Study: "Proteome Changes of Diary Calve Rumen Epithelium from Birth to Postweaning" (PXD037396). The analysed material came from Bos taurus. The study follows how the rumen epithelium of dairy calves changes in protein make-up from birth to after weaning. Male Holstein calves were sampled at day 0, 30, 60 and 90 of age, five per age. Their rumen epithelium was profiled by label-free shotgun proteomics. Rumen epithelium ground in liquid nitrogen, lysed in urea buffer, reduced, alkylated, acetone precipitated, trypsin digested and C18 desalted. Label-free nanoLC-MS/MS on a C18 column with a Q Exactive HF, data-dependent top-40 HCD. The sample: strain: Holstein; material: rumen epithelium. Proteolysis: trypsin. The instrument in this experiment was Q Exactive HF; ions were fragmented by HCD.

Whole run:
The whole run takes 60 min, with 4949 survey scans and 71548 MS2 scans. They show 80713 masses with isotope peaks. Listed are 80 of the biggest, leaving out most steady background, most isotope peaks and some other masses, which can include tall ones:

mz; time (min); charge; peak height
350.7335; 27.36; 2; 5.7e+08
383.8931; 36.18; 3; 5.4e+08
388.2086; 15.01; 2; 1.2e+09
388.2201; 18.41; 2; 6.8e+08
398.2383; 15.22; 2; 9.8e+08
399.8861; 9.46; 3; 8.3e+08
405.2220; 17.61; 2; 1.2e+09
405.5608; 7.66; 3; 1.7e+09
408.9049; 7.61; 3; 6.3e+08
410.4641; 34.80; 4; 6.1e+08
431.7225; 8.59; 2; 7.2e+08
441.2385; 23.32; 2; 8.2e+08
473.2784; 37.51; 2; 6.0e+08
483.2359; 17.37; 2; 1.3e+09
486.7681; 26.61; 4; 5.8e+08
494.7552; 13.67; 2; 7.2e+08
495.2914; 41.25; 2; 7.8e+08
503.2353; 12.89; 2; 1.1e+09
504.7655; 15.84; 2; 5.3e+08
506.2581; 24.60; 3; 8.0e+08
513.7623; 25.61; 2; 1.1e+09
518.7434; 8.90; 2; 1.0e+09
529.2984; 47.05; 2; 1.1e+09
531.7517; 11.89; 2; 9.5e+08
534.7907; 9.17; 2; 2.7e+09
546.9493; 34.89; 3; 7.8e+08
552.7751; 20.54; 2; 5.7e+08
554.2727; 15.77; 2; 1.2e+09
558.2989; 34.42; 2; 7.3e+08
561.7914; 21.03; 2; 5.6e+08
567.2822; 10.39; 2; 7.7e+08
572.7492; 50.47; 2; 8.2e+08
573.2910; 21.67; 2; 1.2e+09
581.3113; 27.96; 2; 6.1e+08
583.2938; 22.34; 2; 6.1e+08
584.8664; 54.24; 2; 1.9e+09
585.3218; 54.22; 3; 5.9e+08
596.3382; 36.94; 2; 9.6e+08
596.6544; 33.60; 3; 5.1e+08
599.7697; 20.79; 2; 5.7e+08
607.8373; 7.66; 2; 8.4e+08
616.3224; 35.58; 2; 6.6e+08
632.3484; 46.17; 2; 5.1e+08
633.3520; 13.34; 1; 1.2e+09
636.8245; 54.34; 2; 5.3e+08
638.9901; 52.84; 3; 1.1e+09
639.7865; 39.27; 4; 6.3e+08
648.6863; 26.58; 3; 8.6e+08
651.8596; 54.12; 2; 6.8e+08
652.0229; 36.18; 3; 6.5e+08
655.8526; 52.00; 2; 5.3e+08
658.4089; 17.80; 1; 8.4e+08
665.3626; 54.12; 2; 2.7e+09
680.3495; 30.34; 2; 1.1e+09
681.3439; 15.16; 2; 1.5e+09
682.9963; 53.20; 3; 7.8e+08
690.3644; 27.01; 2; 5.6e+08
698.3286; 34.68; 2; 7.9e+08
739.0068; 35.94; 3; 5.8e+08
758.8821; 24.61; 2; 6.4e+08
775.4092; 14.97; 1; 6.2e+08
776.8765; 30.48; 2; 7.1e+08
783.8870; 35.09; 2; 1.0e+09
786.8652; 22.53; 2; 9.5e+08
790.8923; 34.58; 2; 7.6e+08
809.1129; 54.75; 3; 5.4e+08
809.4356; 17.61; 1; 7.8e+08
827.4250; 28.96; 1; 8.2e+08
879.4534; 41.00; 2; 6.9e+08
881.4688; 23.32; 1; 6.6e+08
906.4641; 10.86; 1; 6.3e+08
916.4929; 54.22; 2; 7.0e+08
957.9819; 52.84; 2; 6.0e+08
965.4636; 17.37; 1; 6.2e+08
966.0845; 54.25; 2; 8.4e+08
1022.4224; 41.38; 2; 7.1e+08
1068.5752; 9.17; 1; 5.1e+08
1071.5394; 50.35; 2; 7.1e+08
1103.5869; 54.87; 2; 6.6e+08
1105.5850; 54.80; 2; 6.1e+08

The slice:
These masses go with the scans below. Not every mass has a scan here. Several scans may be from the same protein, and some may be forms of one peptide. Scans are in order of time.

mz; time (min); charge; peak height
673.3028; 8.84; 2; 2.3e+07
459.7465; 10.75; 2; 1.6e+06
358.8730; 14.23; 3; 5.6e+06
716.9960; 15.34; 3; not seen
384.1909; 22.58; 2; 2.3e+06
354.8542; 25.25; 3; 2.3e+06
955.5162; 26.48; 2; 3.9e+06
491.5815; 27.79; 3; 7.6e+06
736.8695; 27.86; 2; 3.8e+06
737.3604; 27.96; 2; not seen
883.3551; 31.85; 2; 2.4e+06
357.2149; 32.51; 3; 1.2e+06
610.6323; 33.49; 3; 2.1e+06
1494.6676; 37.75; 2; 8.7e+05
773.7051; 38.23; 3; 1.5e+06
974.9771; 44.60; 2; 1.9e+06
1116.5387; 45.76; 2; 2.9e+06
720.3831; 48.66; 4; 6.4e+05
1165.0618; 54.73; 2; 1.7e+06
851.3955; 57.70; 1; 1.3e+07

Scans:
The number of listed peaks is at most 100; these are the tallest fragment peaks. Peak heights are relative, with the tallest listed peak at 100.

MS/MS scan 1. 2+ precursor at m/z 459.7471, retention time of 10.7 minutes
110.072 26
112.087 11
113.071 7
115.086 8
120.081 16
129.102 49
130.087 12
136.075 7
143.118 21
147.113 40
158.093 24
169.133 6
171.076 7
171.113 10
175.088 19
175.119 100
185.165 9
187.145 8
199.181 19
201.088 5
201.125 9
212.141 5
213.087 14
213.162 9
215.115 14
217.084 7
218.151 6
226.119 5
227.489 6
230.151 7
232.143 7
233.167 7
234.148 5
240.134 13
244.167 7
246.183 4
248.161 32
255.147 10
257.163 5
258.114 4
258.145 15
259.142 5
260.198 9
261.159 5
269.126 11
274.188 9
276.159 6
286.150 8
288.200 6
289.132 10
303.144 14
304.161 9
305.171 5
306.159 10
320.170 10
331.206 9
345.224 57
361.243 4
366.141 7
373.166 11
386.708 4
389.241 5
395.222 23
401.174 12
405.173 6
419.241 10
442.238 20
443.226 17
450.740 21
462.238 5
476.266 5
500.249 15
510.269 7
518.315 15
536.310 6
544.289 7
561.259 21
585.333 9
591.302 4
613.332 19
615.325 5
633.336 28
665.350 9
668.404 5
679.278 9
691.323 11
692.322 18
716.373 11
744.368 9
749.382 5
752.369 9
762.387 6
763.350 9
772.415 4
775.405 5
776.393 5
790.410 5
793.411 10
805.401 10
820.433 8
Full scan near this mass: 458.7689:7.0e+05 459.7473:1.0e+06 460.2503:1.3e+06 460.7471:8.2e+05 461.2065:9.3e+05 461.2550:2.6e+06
Match: ERDVIMR
Confidence: firm, 99%
Assignments: 112.087 = Imm-R-NH3 | 158.093 = y1-NH3 | 175.119 = y1 | 269.126 = b2-NH3 | 286.150 = b2 | 289.132 = y2-NH3 | 306.159 = y2 | 386.708 = y6-NH3++ | 395.222 = y6++ | 401.174 = b3 | 419.241 = y3 | 450.740 = p-H2O++ | 500.249 = b4 | 518.315 = y4 | 585.333 = a5 | 613.332 = b5 | 615.325 = y5-H2O | 633.336 = y5 | 716.373 = a6 | 744.368 = b6 | 772.415 = y6-NH3

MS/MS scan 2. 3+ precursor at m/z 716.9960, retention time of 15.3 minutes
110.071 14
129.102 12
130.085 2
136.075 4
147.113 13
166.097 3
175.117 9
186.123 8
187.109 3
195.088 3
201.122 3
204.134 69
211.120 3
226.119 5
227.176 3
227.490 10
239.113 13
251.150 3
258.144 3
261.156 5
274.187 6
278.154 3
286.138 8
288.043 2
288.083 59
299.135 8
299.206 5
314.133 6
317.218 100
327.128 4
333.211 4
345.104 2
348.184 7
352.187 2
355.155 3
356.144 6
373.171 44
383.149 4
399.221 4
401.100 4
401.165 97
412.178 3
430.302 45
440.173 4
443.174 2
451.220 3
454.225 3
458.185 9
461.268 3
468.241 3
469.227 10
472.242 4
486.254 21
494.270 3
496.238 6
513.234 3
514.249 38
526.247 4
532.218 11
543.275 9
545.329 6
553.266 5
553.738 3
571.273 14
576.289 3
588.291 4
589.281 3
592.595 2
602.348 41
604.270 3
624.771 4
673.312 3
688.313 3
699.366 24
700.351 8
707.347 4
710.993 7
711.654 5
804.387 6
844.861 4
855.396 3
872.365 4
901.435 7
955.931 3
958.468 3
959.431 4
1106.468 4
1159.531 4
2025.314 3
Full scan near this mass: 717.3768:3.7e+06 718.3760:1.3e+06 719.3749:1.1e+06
Match: HTHIDKPDC(cam)SGPPMDISNK
Confidence: firm, 99%
Assignments: 110.071 = Imm-H | 129.102 = y1-H2O | 130.085 = y1-NH3 | 147.113 = y1 | 211.120 = a2 | 239.113 = b2 | 261.156 = y2 | 348.184 = y3 | 451.220 = y8++ | 461.268 = y4 | 514.249 = y10-H2O++ | 576.289 = y5 | 604.270 = b5 | 624.771 = b11++ | 673.312 = b12++ | 707.347 = y6 | 710.993 = p-H2O+++ | 804.387 = y7 | 844.861 = b15++ | 901.435 = y8 | 955.931 = y17++ | 958.468 = y9

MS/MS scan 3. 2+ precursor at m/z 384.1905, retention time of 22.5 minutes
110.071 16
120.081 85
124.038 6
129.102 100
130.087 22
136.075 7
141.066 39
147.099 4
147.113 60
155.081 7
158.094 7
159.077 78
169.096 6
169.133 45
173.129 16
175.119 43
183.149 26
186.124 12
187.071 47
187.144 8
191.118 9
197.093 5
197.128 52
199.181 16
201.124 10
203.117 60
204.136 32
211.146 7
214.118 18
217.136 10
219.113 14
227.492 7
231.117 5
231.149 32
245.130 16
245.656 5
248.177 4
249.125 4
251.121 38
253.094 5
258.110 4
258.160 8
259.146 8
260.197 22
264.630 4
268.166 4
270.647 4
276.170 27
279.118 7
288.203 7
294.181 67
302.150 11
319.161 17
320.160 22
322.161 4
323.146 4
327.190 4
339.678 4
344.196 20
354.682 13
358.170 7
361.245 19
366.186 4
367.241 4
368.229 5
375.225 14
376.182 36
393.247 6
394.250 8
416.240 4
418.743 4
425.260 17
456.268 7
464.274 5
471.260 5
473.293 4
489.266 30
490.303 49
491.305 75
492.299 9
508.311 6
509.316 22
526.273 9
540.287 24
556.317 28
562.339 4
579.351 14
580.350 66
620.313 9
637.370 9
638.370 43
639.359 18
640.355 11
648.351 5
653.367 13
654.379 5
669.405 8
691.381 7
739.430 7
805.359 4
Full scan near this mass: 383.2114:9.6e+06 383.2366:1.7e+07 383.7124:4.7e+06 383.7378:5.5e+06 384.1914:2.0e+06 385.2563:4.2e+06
Match: FMIGN(deam)GK
Confidence: firm, 99%
Assignments: 120.081 = Imm-F | 129.102 = y1-H2O | 130.087 = y1-NH3 | 147.113 = y1 | 186.124 = y2-H2O | 204.136 = y2 | 251.121 = a2 | 279.118 = b2 | 302.150 = y6-NH3++ | 319.161 = y3 | 358.170 = y4-H2O | 376.182 = y4 | 489.266 = y5 | 620.313 = y6

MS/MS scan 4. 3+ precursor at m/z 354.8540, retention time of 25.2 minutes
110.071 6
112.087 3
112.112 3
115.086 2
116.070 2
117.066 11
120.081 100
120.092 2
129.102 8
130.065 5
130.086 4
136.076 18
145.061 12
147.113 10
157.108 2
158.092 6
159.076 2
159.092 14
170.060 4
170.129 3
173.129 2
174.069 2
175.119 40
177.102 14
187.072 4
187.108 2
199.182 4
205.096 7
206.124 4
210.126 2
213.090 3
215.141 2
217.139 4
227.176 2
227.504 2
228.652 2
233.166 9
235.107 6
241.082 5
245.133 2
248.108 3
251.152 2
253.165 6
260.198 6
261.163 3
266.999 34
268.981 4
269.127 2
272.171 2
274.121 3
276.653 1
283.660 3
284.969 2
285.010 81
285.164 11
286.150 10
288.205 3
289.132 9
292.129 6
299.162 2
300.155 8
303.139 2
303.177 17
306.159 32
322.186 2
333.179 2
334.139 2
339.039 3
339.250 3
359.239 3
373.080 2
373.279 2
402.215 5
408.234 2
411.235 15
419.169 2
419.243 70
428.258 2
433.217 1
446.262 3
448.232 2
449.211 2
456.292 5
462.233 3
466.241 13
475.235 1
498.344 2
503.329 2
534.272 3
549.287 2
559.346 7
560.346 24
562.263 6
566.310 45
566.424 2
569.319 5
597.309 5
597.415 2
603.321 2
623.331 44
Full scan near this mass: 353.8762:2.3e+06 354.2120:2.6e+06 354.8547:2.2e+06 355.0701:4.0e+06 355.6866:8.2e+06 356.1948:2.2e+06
Match: SFVYFIMR
Confidence: fair, 70%
Assignments: 112.087 = Imm-R-NH3 | 120.081 = Imm-F | 136.076 = Imm-Y | 157.108 = y1-H2O | 158.092 = y1-NH3 | 175.119 = y1 | 210.126 = y3++ | 235.107 = b2 | 283.660 = y4++ | 289.132 = y2-NH3 | 306.159 = y2 | 402.215 = y3-NH3 | 419.243 = y3 | 549.287 = y4-NH3 | 566.310 = y4

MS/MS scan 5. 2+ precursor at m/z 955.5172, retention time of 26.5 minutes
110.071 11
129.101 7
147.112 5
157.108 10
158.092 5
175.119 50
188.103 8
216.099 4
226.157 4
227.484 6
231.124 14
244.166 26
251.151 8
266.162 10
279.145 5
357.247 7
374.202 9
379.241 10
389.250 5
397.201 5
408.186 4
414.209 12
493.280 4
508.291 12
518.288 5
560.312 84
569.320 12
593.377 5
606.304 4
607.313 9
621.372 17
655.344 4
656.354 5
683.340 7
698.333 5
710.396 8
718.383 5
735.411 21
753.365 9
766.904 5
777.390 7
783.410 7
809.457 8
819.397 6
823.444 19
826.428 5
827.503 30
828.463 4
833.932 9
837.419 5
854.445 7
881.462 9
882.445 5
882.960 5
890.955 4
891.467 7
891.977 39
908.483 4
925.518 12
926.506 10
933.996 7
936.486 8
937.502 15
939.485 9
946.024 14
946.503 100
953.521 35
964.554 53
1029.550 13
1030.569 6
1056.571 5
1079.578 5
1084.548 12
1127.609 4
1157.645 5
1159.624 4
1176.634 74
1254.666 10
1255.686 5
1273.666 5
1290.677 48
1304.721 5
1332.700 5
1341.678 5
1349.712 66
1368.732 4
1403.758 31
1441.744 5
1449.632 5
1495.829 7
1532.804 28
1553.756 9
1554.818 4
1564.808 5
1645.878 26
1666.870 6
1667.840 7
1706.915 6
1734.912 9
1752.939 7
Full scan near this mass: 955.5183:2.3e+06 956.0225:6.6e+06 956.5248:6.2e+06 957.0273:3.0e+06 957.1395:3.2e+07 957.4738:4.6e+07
Match: RQEQIQAVPLADSQAVR selected as M+1
Confidence: good, 90%
Assignments: 157.108 = y1-H2O | 158.092 = y1-NH3 | 175.119 = y1 | 414.209 = b3 | 560.312 = y5 | 655.344 = b5 | 783.410 = b6 | 837.419 = b7-NH3 | 854.445 = b7 | 925.518 = a8 | 936.486 = b8-NH3 | 939.485 = y9-NH3 | 946.024 = p-H2O++ | 946.503 = p-NH3++ | 953.521 = b8 | 1254.666 = y12 | 1332.700 = b12-NH3 | 1349.712 = b12 | 1495.829 = y14 | 1564.808 = b14 | 1706.915 = a16 | 1734.912 = b16 | 1752.939 = y16
Looks chimeric with: KPDQHFKPYLSPDLPK (2+), giving 147.112 = y1 | 226.157 = b2 | 244.166 = y2 | 357.247 = y3 | 753.365 = b6 | 881.462 = b7 | 1304.721 = y11

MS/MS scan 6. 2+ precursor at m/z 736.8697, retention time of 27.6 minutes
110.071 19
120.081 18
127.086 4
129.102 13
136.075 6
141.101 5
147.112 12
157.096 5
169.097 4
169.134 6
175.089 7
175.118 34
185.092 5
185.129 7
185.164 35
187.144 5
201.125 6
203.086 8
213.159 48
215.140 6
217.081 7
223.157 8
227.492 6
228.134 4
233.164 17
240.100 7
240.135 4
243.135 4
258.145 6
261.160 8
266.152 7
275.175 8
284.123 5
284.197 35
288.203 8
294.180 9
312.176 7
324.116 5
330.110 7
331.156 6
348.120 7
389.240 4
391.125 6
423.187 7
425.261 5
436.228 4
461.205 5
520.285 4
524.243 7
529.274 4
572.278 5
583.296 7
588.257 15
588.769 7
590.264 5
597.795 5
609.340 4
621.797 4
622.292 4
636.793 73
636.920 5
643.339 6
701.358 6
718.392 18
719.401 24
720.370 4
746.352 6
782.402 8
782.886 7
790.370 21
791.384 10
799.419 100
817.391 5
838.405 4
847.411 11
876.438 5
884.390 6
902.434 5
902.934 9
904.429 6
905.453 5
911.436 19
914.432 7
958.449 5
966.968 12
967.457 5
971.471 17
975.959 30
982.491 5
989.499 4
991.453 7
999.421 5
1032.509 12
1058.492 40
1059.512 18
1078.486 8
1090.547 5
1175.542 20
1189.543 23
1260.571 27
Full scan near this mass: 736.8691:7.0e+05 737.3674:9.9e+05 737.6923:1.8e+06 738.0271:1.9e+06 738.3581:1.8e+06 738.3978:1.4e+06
Match: VLAMSGDPNYLHR
Confidence: firm, 99%
Assignments: 110.071 = Imm-H | 136.075 = Imm-Y | 175.118 = y1 | 185.164 = a2 | 213.159 = b2 | 284.197 = b3 | 312.176 = y2 | 391.125 = int MSGD | 425.261 = y3 | 621.797 = y11-H2O++ | 622.292 = y11-NH3++ | 782.402 = y6-NH3 | 799.419 = y6 | 914.432 = y7 | 971.471 = y8 | 1058.492 = y9 | 1189.543 = y10 | 1260.571 = y11

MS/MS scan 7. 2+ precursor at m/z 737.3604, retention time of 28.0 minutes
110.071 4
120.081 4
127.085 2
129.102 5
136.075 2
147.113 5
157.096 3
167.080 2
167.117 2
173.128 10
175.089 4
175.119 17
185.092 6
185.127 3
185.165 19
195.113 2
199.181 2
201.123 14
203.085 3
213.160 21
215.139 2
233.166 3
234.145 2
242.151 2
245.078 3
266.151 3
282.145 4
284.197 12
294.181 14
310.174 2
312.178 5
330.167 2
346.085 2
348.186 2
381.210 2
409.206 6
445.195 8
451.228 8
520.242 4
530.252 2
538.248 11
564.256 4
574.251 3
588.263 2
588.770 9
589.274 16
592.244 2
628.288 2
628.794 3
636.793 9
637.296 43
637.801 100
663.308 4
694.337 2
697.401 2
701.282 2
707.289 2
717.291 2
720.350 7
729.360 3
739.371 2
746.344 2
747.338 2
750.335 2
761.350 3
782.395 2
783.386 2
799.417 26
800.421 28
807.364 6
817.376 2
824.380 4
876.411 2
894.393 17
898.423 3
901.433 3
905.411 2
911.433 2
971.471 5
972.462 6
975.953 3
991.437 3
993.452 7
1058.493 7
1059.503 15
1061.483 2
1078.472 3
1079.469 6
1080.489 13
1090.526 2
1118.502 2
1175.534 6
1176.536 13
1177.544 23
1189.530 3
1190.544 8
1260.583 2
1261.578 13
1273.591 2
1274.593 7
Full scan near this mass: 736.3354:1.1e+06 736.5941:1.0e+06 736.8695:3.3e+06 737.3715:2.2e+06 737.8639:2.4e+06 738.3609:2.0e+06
Relative to scan 6, this peptide measures about 0.98 Da heavier. Recurring here: scan 6's b2, b3, y1 and y2. Shifted by that mass: scan 6's y8 to 972.462, y10 to 1190.544, y11 to 1261.578.
Match: VLAMSGDPN(deam)YLHR
Confidence: good, 85%
Assignments: 110.071 = Imm-H | 136.075 = Imm-Y | 175.119 = y1 | 185.165 = a2 | 213.160 = b2 | 284.197 = b3 | 312.178 = y2 | 530.252 = y9++ | 783.386 = y6-NH3 | 800.421 = y6 | 898.423 = y7-NH3 | 972.462 = y8 | 1059.503 = y9 | 1190.544 = y10 | 1261.578 = y11

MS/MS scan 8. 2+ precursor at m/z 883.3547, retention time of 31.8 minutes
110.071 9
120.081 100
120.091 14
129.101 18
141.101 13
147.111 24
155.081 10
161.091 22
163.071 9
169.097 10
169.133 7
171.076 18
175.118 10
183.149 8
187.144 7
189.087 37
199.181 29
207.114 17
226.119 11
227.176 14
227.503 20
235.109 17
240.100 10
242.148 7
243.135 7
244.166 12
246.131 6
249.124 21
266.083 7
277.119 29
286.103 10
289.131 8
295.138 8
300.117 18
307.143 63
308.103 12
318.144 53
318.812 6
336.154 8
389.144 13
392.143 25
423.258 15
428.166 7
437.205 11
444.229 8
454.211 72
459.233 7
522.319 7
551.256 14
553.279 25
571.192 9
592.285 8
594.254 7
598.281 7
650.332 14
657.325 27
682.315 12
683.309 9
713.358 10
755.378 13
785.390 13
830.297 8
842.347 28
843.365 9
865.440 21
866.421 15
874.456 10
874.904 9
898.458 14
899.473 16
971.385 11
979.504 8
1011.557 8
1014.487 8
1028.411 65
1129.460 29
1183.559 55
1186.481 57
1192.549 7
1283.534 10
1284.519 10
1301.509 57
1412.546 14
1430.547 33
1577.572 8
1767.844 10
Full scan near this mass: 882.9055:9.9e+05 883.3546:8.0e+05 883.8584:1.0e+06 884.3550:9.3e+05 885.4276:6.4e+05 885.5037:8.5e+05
Match: TSFEDGTGEC(cam)EVFC(cam)K
Confidence: firm, 99%
Assignments: 120.081 = Imm-F | 129.101 = y1-H2O | 147.111 = y1 | 161.091 = a2 | 171.076 = b2-H2O | 189.087 = b2 | 207.114 = int SF-CO | 235.109 = int SF | 249.124 = int FE-CO | 277.119 = int FE | 289.131 = y2-H2O | 307.143 = y2 | 308.103 = int FC(cam) | 318.144 = b3-H2O | 336.154 = b3 | 389.144 = int C(cam)EV | 392.143 = int FED | 454.211 = y3 | 553.279 = y4 | 682.315 = y5 | 842.347 = y6 | 971.385 = y7 | 1028.411 = y8 | 1129.460 = y9 | 1186.481 = y10 | 1301.509 = y11 | 1412.546 = y12-H2O | 1430.547 = y12

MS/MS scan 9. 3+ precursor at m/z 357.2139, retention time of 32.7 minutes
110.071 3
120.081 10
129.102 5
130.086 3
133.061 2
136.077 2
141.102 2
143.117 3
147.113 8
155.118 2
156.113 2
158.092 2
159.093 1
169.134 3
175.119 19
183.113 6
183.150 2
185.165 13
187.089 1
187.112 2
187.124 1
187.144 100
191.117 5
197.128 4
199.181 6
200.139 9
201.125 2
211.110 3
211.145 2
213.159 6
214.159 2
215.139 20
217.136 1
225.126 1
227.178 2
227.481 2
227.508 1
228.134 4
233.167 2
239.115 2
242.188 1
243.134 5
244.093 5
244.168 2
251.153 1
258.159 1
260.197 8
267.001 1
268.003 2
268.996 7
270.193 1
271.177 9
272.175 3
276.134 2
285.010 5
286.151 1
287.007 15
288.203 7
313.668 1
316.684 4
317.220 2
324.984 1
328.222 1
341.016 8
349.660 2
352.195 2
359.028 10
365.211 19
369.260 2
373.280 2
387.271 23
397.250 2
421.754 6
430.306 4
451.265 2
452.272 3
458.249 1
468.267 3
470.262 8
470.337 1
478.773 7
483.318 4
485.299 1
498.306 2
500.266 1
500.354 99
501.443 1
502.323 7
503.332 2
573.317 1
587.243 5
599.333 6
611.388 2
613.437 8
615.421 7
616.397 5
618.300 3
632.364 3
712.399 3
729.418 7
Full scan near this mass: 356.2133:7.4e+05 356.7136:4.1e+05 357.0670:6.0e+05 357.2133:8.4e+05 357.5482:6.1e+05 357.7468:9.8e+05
Match: LNLPFGRPR
Confidence: firm, 99%
Assignments: 120.081 = Imm-F | 158.092 = y1-NH3 | 175.119 = y1 | 200.139 = a2 | 211.110 = b2-NH3 | 228.134 = b2 | 272.175 = y2 | 316.684 = y5++ | 365.211 = y6++ | 421.754 = y7++ | 468.267 = y4-NH3 | 470.262 = y8-NH3++ | 478.773 = y8++ | 485.299 = y4 | 632.364 = y5 | 712.399 = y6-NH3 | 729.418 = y6

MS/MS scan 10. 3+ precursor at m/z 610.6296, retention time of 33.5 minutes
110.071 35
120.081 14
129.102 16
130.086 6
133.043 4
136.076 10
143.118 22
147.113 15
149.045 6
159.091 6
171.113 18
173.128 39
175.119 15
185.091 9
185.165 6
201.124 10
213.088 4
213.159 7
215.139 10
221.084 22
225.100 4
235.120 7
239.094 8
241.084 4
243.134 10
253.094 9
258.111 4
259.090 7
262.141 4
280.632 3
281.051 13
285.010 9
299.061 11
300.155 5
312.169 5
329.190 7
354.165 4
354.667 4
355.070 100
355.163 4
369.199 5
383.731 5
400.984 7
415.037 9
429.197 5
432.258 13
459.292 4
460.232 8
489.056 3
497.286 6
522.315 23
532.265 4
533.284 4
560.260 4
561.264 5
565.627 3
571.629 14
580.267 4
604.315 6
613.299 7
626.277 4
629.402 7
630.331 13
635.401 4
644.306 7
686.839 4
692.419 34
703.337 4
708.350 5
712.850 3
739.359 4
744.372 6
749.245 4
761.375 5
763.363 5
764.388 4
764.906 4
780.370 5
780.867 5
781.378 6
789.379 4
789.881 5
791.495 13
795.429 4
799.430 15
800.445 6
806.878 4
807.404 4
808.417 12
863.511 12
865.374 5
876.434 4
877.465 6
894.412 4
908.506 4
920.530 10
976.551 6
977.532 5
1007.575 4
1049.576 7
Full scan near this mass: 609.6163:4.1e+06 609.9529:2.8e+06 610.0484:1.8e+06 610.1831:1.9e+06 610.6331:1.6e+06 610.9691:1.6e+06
Match: SLQEFC(cam)SDPHAVAGALK
Confidence: firm, 99%
Assignments: 110.071 = Imm-H | 120.081 = Imm-F | 129.102 = y1-H2O | 130.086 = y1-NH3 | 133.043 = Imm-C(cam) | 147.113 = y1 | 173.128 = a2 | 201.124 = b2 | 383.731 = y8++ | 432.258 = y9++ | 459.292 = y5 | 533.284 = y11++ | 613.299 = y12++ | 629.402 = y7 | 686.839 = y13++ | 806.878 = y15-NH3++ | 863.511 = y9

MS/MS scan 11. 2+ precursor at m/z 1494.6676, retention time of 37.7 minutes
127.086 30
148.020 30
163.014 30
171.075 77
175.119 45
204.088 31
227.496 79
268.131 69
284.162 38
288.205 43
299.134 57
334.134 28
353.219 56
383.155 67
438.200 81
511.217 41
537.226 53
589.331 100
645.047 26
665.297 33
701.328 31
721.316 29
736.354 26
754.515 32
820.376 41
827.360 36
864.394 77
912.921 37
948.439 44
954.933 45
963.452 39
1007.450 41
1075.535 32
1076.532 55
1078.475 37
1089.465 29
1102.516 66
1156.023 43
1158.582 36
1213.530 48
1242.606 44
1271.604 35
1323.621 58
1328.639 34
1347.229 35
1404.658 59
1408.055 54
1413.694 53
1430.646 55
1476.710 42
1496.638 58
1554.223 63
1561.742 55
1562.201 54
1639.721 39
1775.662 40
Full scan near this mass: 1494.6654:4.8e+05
Match: unknown

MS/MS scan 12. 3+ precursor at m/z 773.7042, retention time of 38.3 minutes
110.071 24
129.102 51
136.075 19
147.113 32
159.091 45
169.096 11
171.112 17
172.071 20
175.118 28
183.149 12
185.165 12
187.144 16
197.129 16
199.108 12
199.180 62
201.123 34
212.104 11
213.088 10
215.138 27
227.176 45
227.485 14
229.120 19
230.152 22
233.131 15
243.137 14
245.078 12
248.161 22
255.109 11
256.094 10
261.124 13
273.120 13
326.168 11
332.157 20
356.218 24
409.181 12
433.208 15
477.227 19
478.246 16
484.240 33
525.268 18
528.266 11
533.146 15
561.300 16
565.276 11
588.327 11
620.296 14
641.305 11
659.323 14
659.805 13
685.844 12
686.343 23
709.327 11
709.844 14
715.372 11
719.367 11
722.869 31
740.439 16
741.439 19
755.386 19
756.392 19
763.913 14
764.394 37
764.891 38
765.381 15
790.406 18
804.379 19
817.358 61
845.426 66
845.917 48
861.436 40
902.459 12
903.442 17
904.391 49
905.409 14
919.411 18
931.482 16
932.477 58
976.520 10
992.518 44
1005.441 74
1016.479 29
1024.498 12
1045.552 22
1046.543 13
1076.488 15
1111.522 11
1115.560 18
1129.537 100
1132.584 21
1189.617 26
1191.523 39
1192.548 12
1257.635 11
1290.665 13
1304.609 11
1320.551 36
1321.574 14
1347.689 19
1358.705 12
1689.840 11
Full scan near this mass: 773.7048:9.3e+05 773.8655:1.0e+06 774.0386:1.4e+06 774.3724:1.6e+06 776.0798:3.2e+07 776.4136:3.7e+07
Match: NGTEDLPYATKPIDYYTETK
Confidence: firm, 99%
Assignments: 129.102 = y1-H2O | 136.075 = Imm-Y | 147.113 = y1 | 172.071 = b2 | 230.152 = y2-H2O | 248.161 = y2 | 255.109 = b3-H2O | 256.094 = b3-NH3 | 273.120 = b3 | 433.208 = int PYAT | 478.246 = y4 | 561.300 = int PYATK | 565.276 = y9++ | 641.305 = y5 | 709.327 = b7-H2O | 715.372 = y12++ | 804.379 = y6 | 845.426 = y14++ | 919.411 = y7 | 1111.522 = y9-H2O | 1129.537 = y9 | 1257.635 = y10 | 1358.705 = y11 | 1689.840 = y14
Looks chimeric with: TPGTGSLAAAVETASGR (2+), giving 175.118 = y1 | 199.108 = b2 | 620.296 = y6 | 719.367 = y7 | 756.392 = b9 | 790.406 = y8 | 932.477 = y10 | 1189.617 = y13 | 1290.665 = y14 | 1347.689 = y15

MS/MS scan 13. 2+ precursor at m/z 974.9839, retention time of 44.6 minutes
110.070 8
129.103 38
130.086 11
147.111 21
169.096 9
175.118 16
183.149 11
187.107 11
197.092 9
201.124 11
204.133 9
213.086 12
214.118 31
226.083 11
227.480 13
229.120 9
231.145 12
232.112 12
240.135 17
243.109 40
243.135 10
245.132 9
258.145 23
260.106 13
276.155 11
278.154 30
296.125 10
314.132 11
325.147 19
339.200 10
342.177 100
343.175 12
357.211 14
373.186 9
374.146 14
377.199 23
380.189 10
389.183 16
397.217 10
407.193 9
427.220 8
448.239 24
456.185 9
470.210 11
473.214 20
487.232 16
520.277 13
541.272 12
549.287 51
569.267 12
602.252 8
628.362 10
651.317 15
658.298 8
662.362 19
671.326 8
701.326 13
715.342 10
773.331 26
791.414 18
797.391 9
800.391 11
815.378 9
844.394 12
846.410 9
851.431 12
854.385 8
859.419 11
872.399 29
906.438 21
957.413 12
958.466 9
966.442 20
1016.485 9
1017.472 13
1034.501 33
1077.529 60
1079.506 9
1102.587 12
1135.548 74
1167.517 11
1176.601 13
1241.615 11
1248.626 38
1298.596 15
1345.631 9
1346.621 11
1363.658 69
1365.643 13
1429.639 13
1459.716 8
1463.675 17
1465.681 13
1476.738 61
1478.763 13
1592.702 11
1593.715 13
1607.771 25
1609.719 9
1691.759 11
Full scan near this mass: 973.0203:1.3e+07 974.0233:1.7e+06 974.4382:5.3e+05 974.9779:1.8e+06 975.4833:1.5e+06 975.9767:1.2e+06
Match: VNQMLDLTQDEITATEK
Confidence: firm, 99%
Assignments: 129.103 = y1-H2O | 130.086 = y1-NH3 | 147.111 = y1 | 197.092 = b2-NH3 | 201.124 = int LD-CO | 214.118 = b2 | 229.120 = int LD | 232.112 = int QM-CO | 243.109 = int NQ | 243.135 = int EI | 245.132 = int ML | 258.145 = y2-H2O | 260.106 = int QM | 276.155 = y2 | 325.147 = b3-NH3 | 342.177 = b3 | 374.146 = int NQM | 377.199 = y3 | 448.239 = y4 | 456.185 = b4-NH3 | 473.214 = b4 | 487.232 = int NQML | 549.287 = y5 | 569.267 = b5-NH3 | 662.362 = y6 | 701.326 = b6 | 791.414 = y7 | 797.391 = b7-NH3 | 859.419 = y15-H2O++ | 906.438 = y8 | 1016.485 = y9-H2O | 1017.472 = y9-NH3 | 1034.501 = y9 | 1135.548 = y10 | 1248.626 = y11 | 1345.631 = y12-H2O | 1346.621 = y12-NH3 | 1363.658 = y12 | 1459.716 = y13-NH3 | 1476.738 = y13 | 1607.771 = y14

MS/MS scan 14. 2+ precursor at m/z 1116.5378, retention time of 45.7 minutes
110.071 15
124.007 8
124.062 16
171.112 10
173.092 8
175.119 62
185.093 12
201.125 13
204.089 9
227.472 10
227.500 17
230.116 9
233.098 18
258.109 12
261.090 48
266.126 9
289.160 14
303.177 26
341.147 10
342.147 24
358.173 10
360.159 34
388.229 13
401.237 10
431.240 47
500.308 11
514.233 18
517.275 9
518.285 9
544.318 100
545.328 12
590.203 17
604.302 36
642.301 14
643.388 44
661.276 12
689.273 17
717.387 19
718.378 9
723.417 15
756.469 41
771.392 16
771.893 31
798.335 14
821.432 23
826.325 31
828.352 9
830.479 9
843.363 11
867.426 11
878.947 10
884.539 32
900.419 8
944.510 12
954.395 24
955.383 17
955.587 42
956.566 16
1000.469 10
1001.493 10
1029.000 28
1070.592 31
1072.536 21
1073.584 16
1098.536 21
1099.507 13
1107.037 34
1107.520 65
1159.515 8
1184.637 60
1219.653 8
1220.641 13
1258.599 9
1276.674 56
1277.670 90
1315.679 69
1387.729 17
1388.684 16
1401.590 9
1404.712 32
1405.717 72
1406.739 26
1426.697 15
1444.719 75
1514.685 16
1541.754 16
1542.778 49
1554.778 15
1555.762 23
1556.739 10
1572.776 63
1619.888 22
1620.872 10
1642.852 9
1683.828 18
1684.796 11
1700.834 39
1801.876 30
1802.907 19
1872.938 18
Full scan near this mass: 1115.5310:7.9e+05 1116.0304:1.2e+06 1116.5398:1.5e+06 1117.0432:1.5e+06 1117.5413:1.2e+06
Match: EMVATQQEMNDAQLVLQQR
Confidence: firm, 99%
Assignments: 171.112 = int VA | 173.092 = int AT | 175.119 = y1 | 233.098 = a2 | 258.109 = int QE | 261.090 = b2 | 303.177 = y2 | 342.147 = b3-H2O | 358.173 = int TQQ | 360.159 = b3 | 431.240 = y3 | 514.233 = b5-H2O | 544.318 = y4 | 643.388 = y5 | 756.469 = y6 | 884.539 = y7 | 1070.592 = y9 | 1184.637 = y10 | 1315.679 = y11 | 1426.697 = y12-H2O | 1444.719 = y12 | 1554.778 = y13-H2O | 1555.762 = y13-NH3 | 1572.776 = y13 | 1683.828 = y14-NH3 | 1700.834 = y14 | 1872.938 = y16

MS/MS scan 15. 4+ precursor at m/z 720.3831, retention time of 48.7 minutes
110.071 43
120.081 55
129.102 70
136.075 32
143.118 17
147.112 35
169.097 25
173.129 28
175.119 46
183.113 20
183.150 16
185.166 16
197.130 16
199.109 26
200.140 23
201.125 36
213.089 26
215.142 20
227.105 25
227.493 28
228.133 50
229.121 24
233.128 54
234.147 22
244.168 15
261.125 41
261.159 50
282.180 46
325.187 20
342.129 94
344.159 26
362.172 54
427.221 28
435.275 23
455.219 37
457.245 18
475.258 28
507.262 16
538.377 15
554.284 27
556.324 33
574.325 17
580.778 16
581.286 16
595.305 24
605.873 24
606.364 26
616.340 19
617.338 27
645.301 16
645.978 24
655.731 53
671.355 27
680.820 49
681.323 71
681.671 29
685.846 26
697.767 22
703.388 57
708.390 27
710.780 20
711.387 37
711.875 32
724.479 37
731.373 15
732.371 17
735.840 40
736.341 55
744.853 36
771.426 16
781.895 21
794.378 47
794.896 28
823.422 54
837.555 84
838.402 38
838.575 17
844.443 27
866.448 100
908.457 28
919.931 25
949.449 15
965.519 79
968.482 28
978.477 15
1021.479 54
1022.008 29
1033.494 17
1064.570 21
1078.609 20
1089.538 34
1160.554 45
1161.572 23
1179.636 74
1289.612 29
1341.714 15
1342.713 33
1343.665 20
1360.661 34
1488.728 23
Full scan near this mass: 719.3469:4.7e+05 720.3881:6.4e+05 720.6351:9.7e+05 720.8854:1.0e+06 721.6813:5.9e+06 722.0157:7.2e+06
Match: KKPALVSIPEDIVQAEAGGMHTVC(cam)LSK
Confidence: firm, 99%
Assignments: 110.071 = Imm-H | 129.102 = b2++ | 147.112 = y1 | 234.147 = y2 | 282.180 = int PAL | 342.129 = int PED | 427.221 = int SIPE | 507.262 = y4 | 538.377 = b5 | 554.284 = int PEDIV | 580.778 = y11++ | 581.286 = y11++ isotope | 616.340 = b18+++ | 645.301 = y12++ | 680.820 = y13++ | 681.323 = y19+++ | 724.479 = b7 | 735.840 = y14-H2O++ | 736.341 = y14-NH3++ | 744.853 = y14++ | 794.378 = y15++ | 837.555 = b8 | 844.443 = y7 | 908.457 = y17++ | 1021.479 = y19++ | 1089.538 = y10 | 1160.554 = y11 | 1289.612 = y12 | 1360.661 = y13

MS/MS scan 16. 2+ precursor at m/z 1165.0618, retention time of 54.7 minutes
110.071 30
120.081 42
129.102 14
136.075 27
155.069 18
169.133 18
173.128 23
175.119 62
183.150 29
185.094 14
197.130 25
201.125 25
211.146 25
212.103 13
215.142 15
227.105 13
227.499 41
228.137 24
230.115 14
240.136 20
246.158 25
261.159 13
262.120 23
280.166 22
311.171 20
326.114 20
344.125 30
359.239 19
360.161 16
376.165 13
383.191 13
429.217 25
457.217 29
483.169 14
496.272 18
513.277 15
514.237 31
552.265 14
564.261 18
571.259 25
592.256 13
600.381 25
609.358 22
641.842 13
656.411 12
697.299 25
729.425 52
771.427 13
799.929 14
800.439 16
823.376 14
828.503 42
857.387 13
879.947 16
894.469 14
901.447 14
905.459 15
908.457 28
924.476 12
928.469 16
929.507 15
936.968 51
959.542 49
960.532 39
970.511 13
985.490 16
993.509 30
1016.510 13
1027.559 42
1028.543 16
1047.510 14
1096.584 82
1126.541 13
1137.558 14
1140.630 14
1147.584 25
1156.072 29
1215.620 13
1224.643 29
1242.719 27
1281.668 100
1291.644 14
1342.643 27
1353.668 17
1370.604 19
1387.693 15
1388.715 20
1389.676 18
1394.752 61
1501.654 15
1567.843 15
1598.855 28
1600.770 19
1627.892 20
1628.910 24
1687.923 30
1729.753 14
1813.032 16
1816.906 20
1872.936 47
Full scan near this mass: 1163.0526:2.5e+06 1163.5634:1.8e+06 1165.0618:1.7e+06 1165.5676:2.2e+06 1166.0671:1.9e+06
Match: C(pyrocam)TVIGGC(cam)GFLGQHMVEQLLAR
Confidence: fair, 70%
Assignments: 110.071 = Imm-H | 120.081 = Imm-F | 173.128 = int TV-CO | 175.119 = y1 | 201.125 = int TV | 228.137 = int IGG | 246.158 = y2 | 261.159 = int FL | 326.114 = b3-H2O | 344.125 = b3 | 359.239 = y3 | 360.161 = int MVE | 429.217 = a4 | 457.217 = b4 | 514.237 = b5 | 571.259 = b6 | 600.381 = y5 | 729.425 = y6 | 771.427 = y13++ | 799.929 = y14++ | 828.503 = y7 | 879.947 = y15++ | 908.457 = y16++ | 936.968 = y17++ | 959.542 = y8 | 993.509 = y18++ | 1096.584 = y9 | 1156.072 = p-H2O++ | 1224.643 = y10 | 1281.668 = y11 | 1370.604 = b13 | 1394.752 = y12 | 1501.654 = b14 | 1598.855 = y14 | 1729.753 = b16 | 1872.936 = y17

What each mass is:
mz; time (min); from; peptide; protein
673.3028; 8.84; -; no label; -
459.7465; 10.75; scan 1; ERDVIMR; EIF4A1 (or a close relative)
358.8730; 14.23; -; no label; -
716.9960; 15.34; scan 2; HTHIDKPDC(cam)SGPPMDISNK; TM9SF2
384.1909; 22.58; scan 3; FMIGN(deam)GK; NSDHL
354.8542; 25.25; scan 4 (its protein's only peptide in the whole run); SFVYFIMR (uncertain); TRPC3, if the peptide is right (rests on one peptide)
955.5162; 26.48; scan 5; RQEQIQAVPLADSQAVR selected as M+1; PLEC
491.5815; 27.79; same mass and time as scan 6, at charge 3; VLAMSGDPNYLHR; PPP2R1A
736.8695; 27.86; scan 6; VLAMSGDPNYLHR; PPP2R1A
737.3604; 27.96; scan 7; VLAMSGDPN(deam)YLHR; PPP2R1A
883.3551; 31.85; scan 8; TSFEDGTGEC(cam)EVFC(cam)K; HSPA4L
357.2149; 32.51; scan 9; LNLPFGRPR; ENPP3
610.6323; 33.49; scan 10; SLQEFC(cam)SDPHAVAGALK; SH3BP1
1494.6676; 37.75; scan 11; no label; -
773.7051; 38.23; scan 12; NGTEDLPYATKPIDYYTETK; NSDHL
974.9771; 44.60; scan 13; VNQMLDLTQDEITATEK; ENPP3
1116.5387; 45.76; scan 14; EMVATQQEMNDAQLVLQQR; NDUFB7
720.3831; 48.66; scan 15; KKPALVSIPEDIVQAEAGGMHTVC(cam)LSK; RCC1
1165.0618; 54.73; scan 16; C(pyrocam)TVIGGC(cam)GFLGQHMVEQLLAR (uncertain); NSDHL, if the peptide is right
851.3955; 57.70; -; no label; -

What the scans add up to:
- Scans 3 and 12: 2 peptides of Sterol-4-alpha-carboxylate 3-dehydrogenase, decarboxylating (NSDHL, Q3ZBE9). These scans cover residues 140-159 and 209-215 of its 356 residues. Scan 16 may belong here too.
- Scans 9 and 13: 2 peptides of Ectonucleotide pyrophosphatase/phosphodiesterase family member 3 (ENPP3, P15396). These scans cover residues 588-613 of its 874 residues.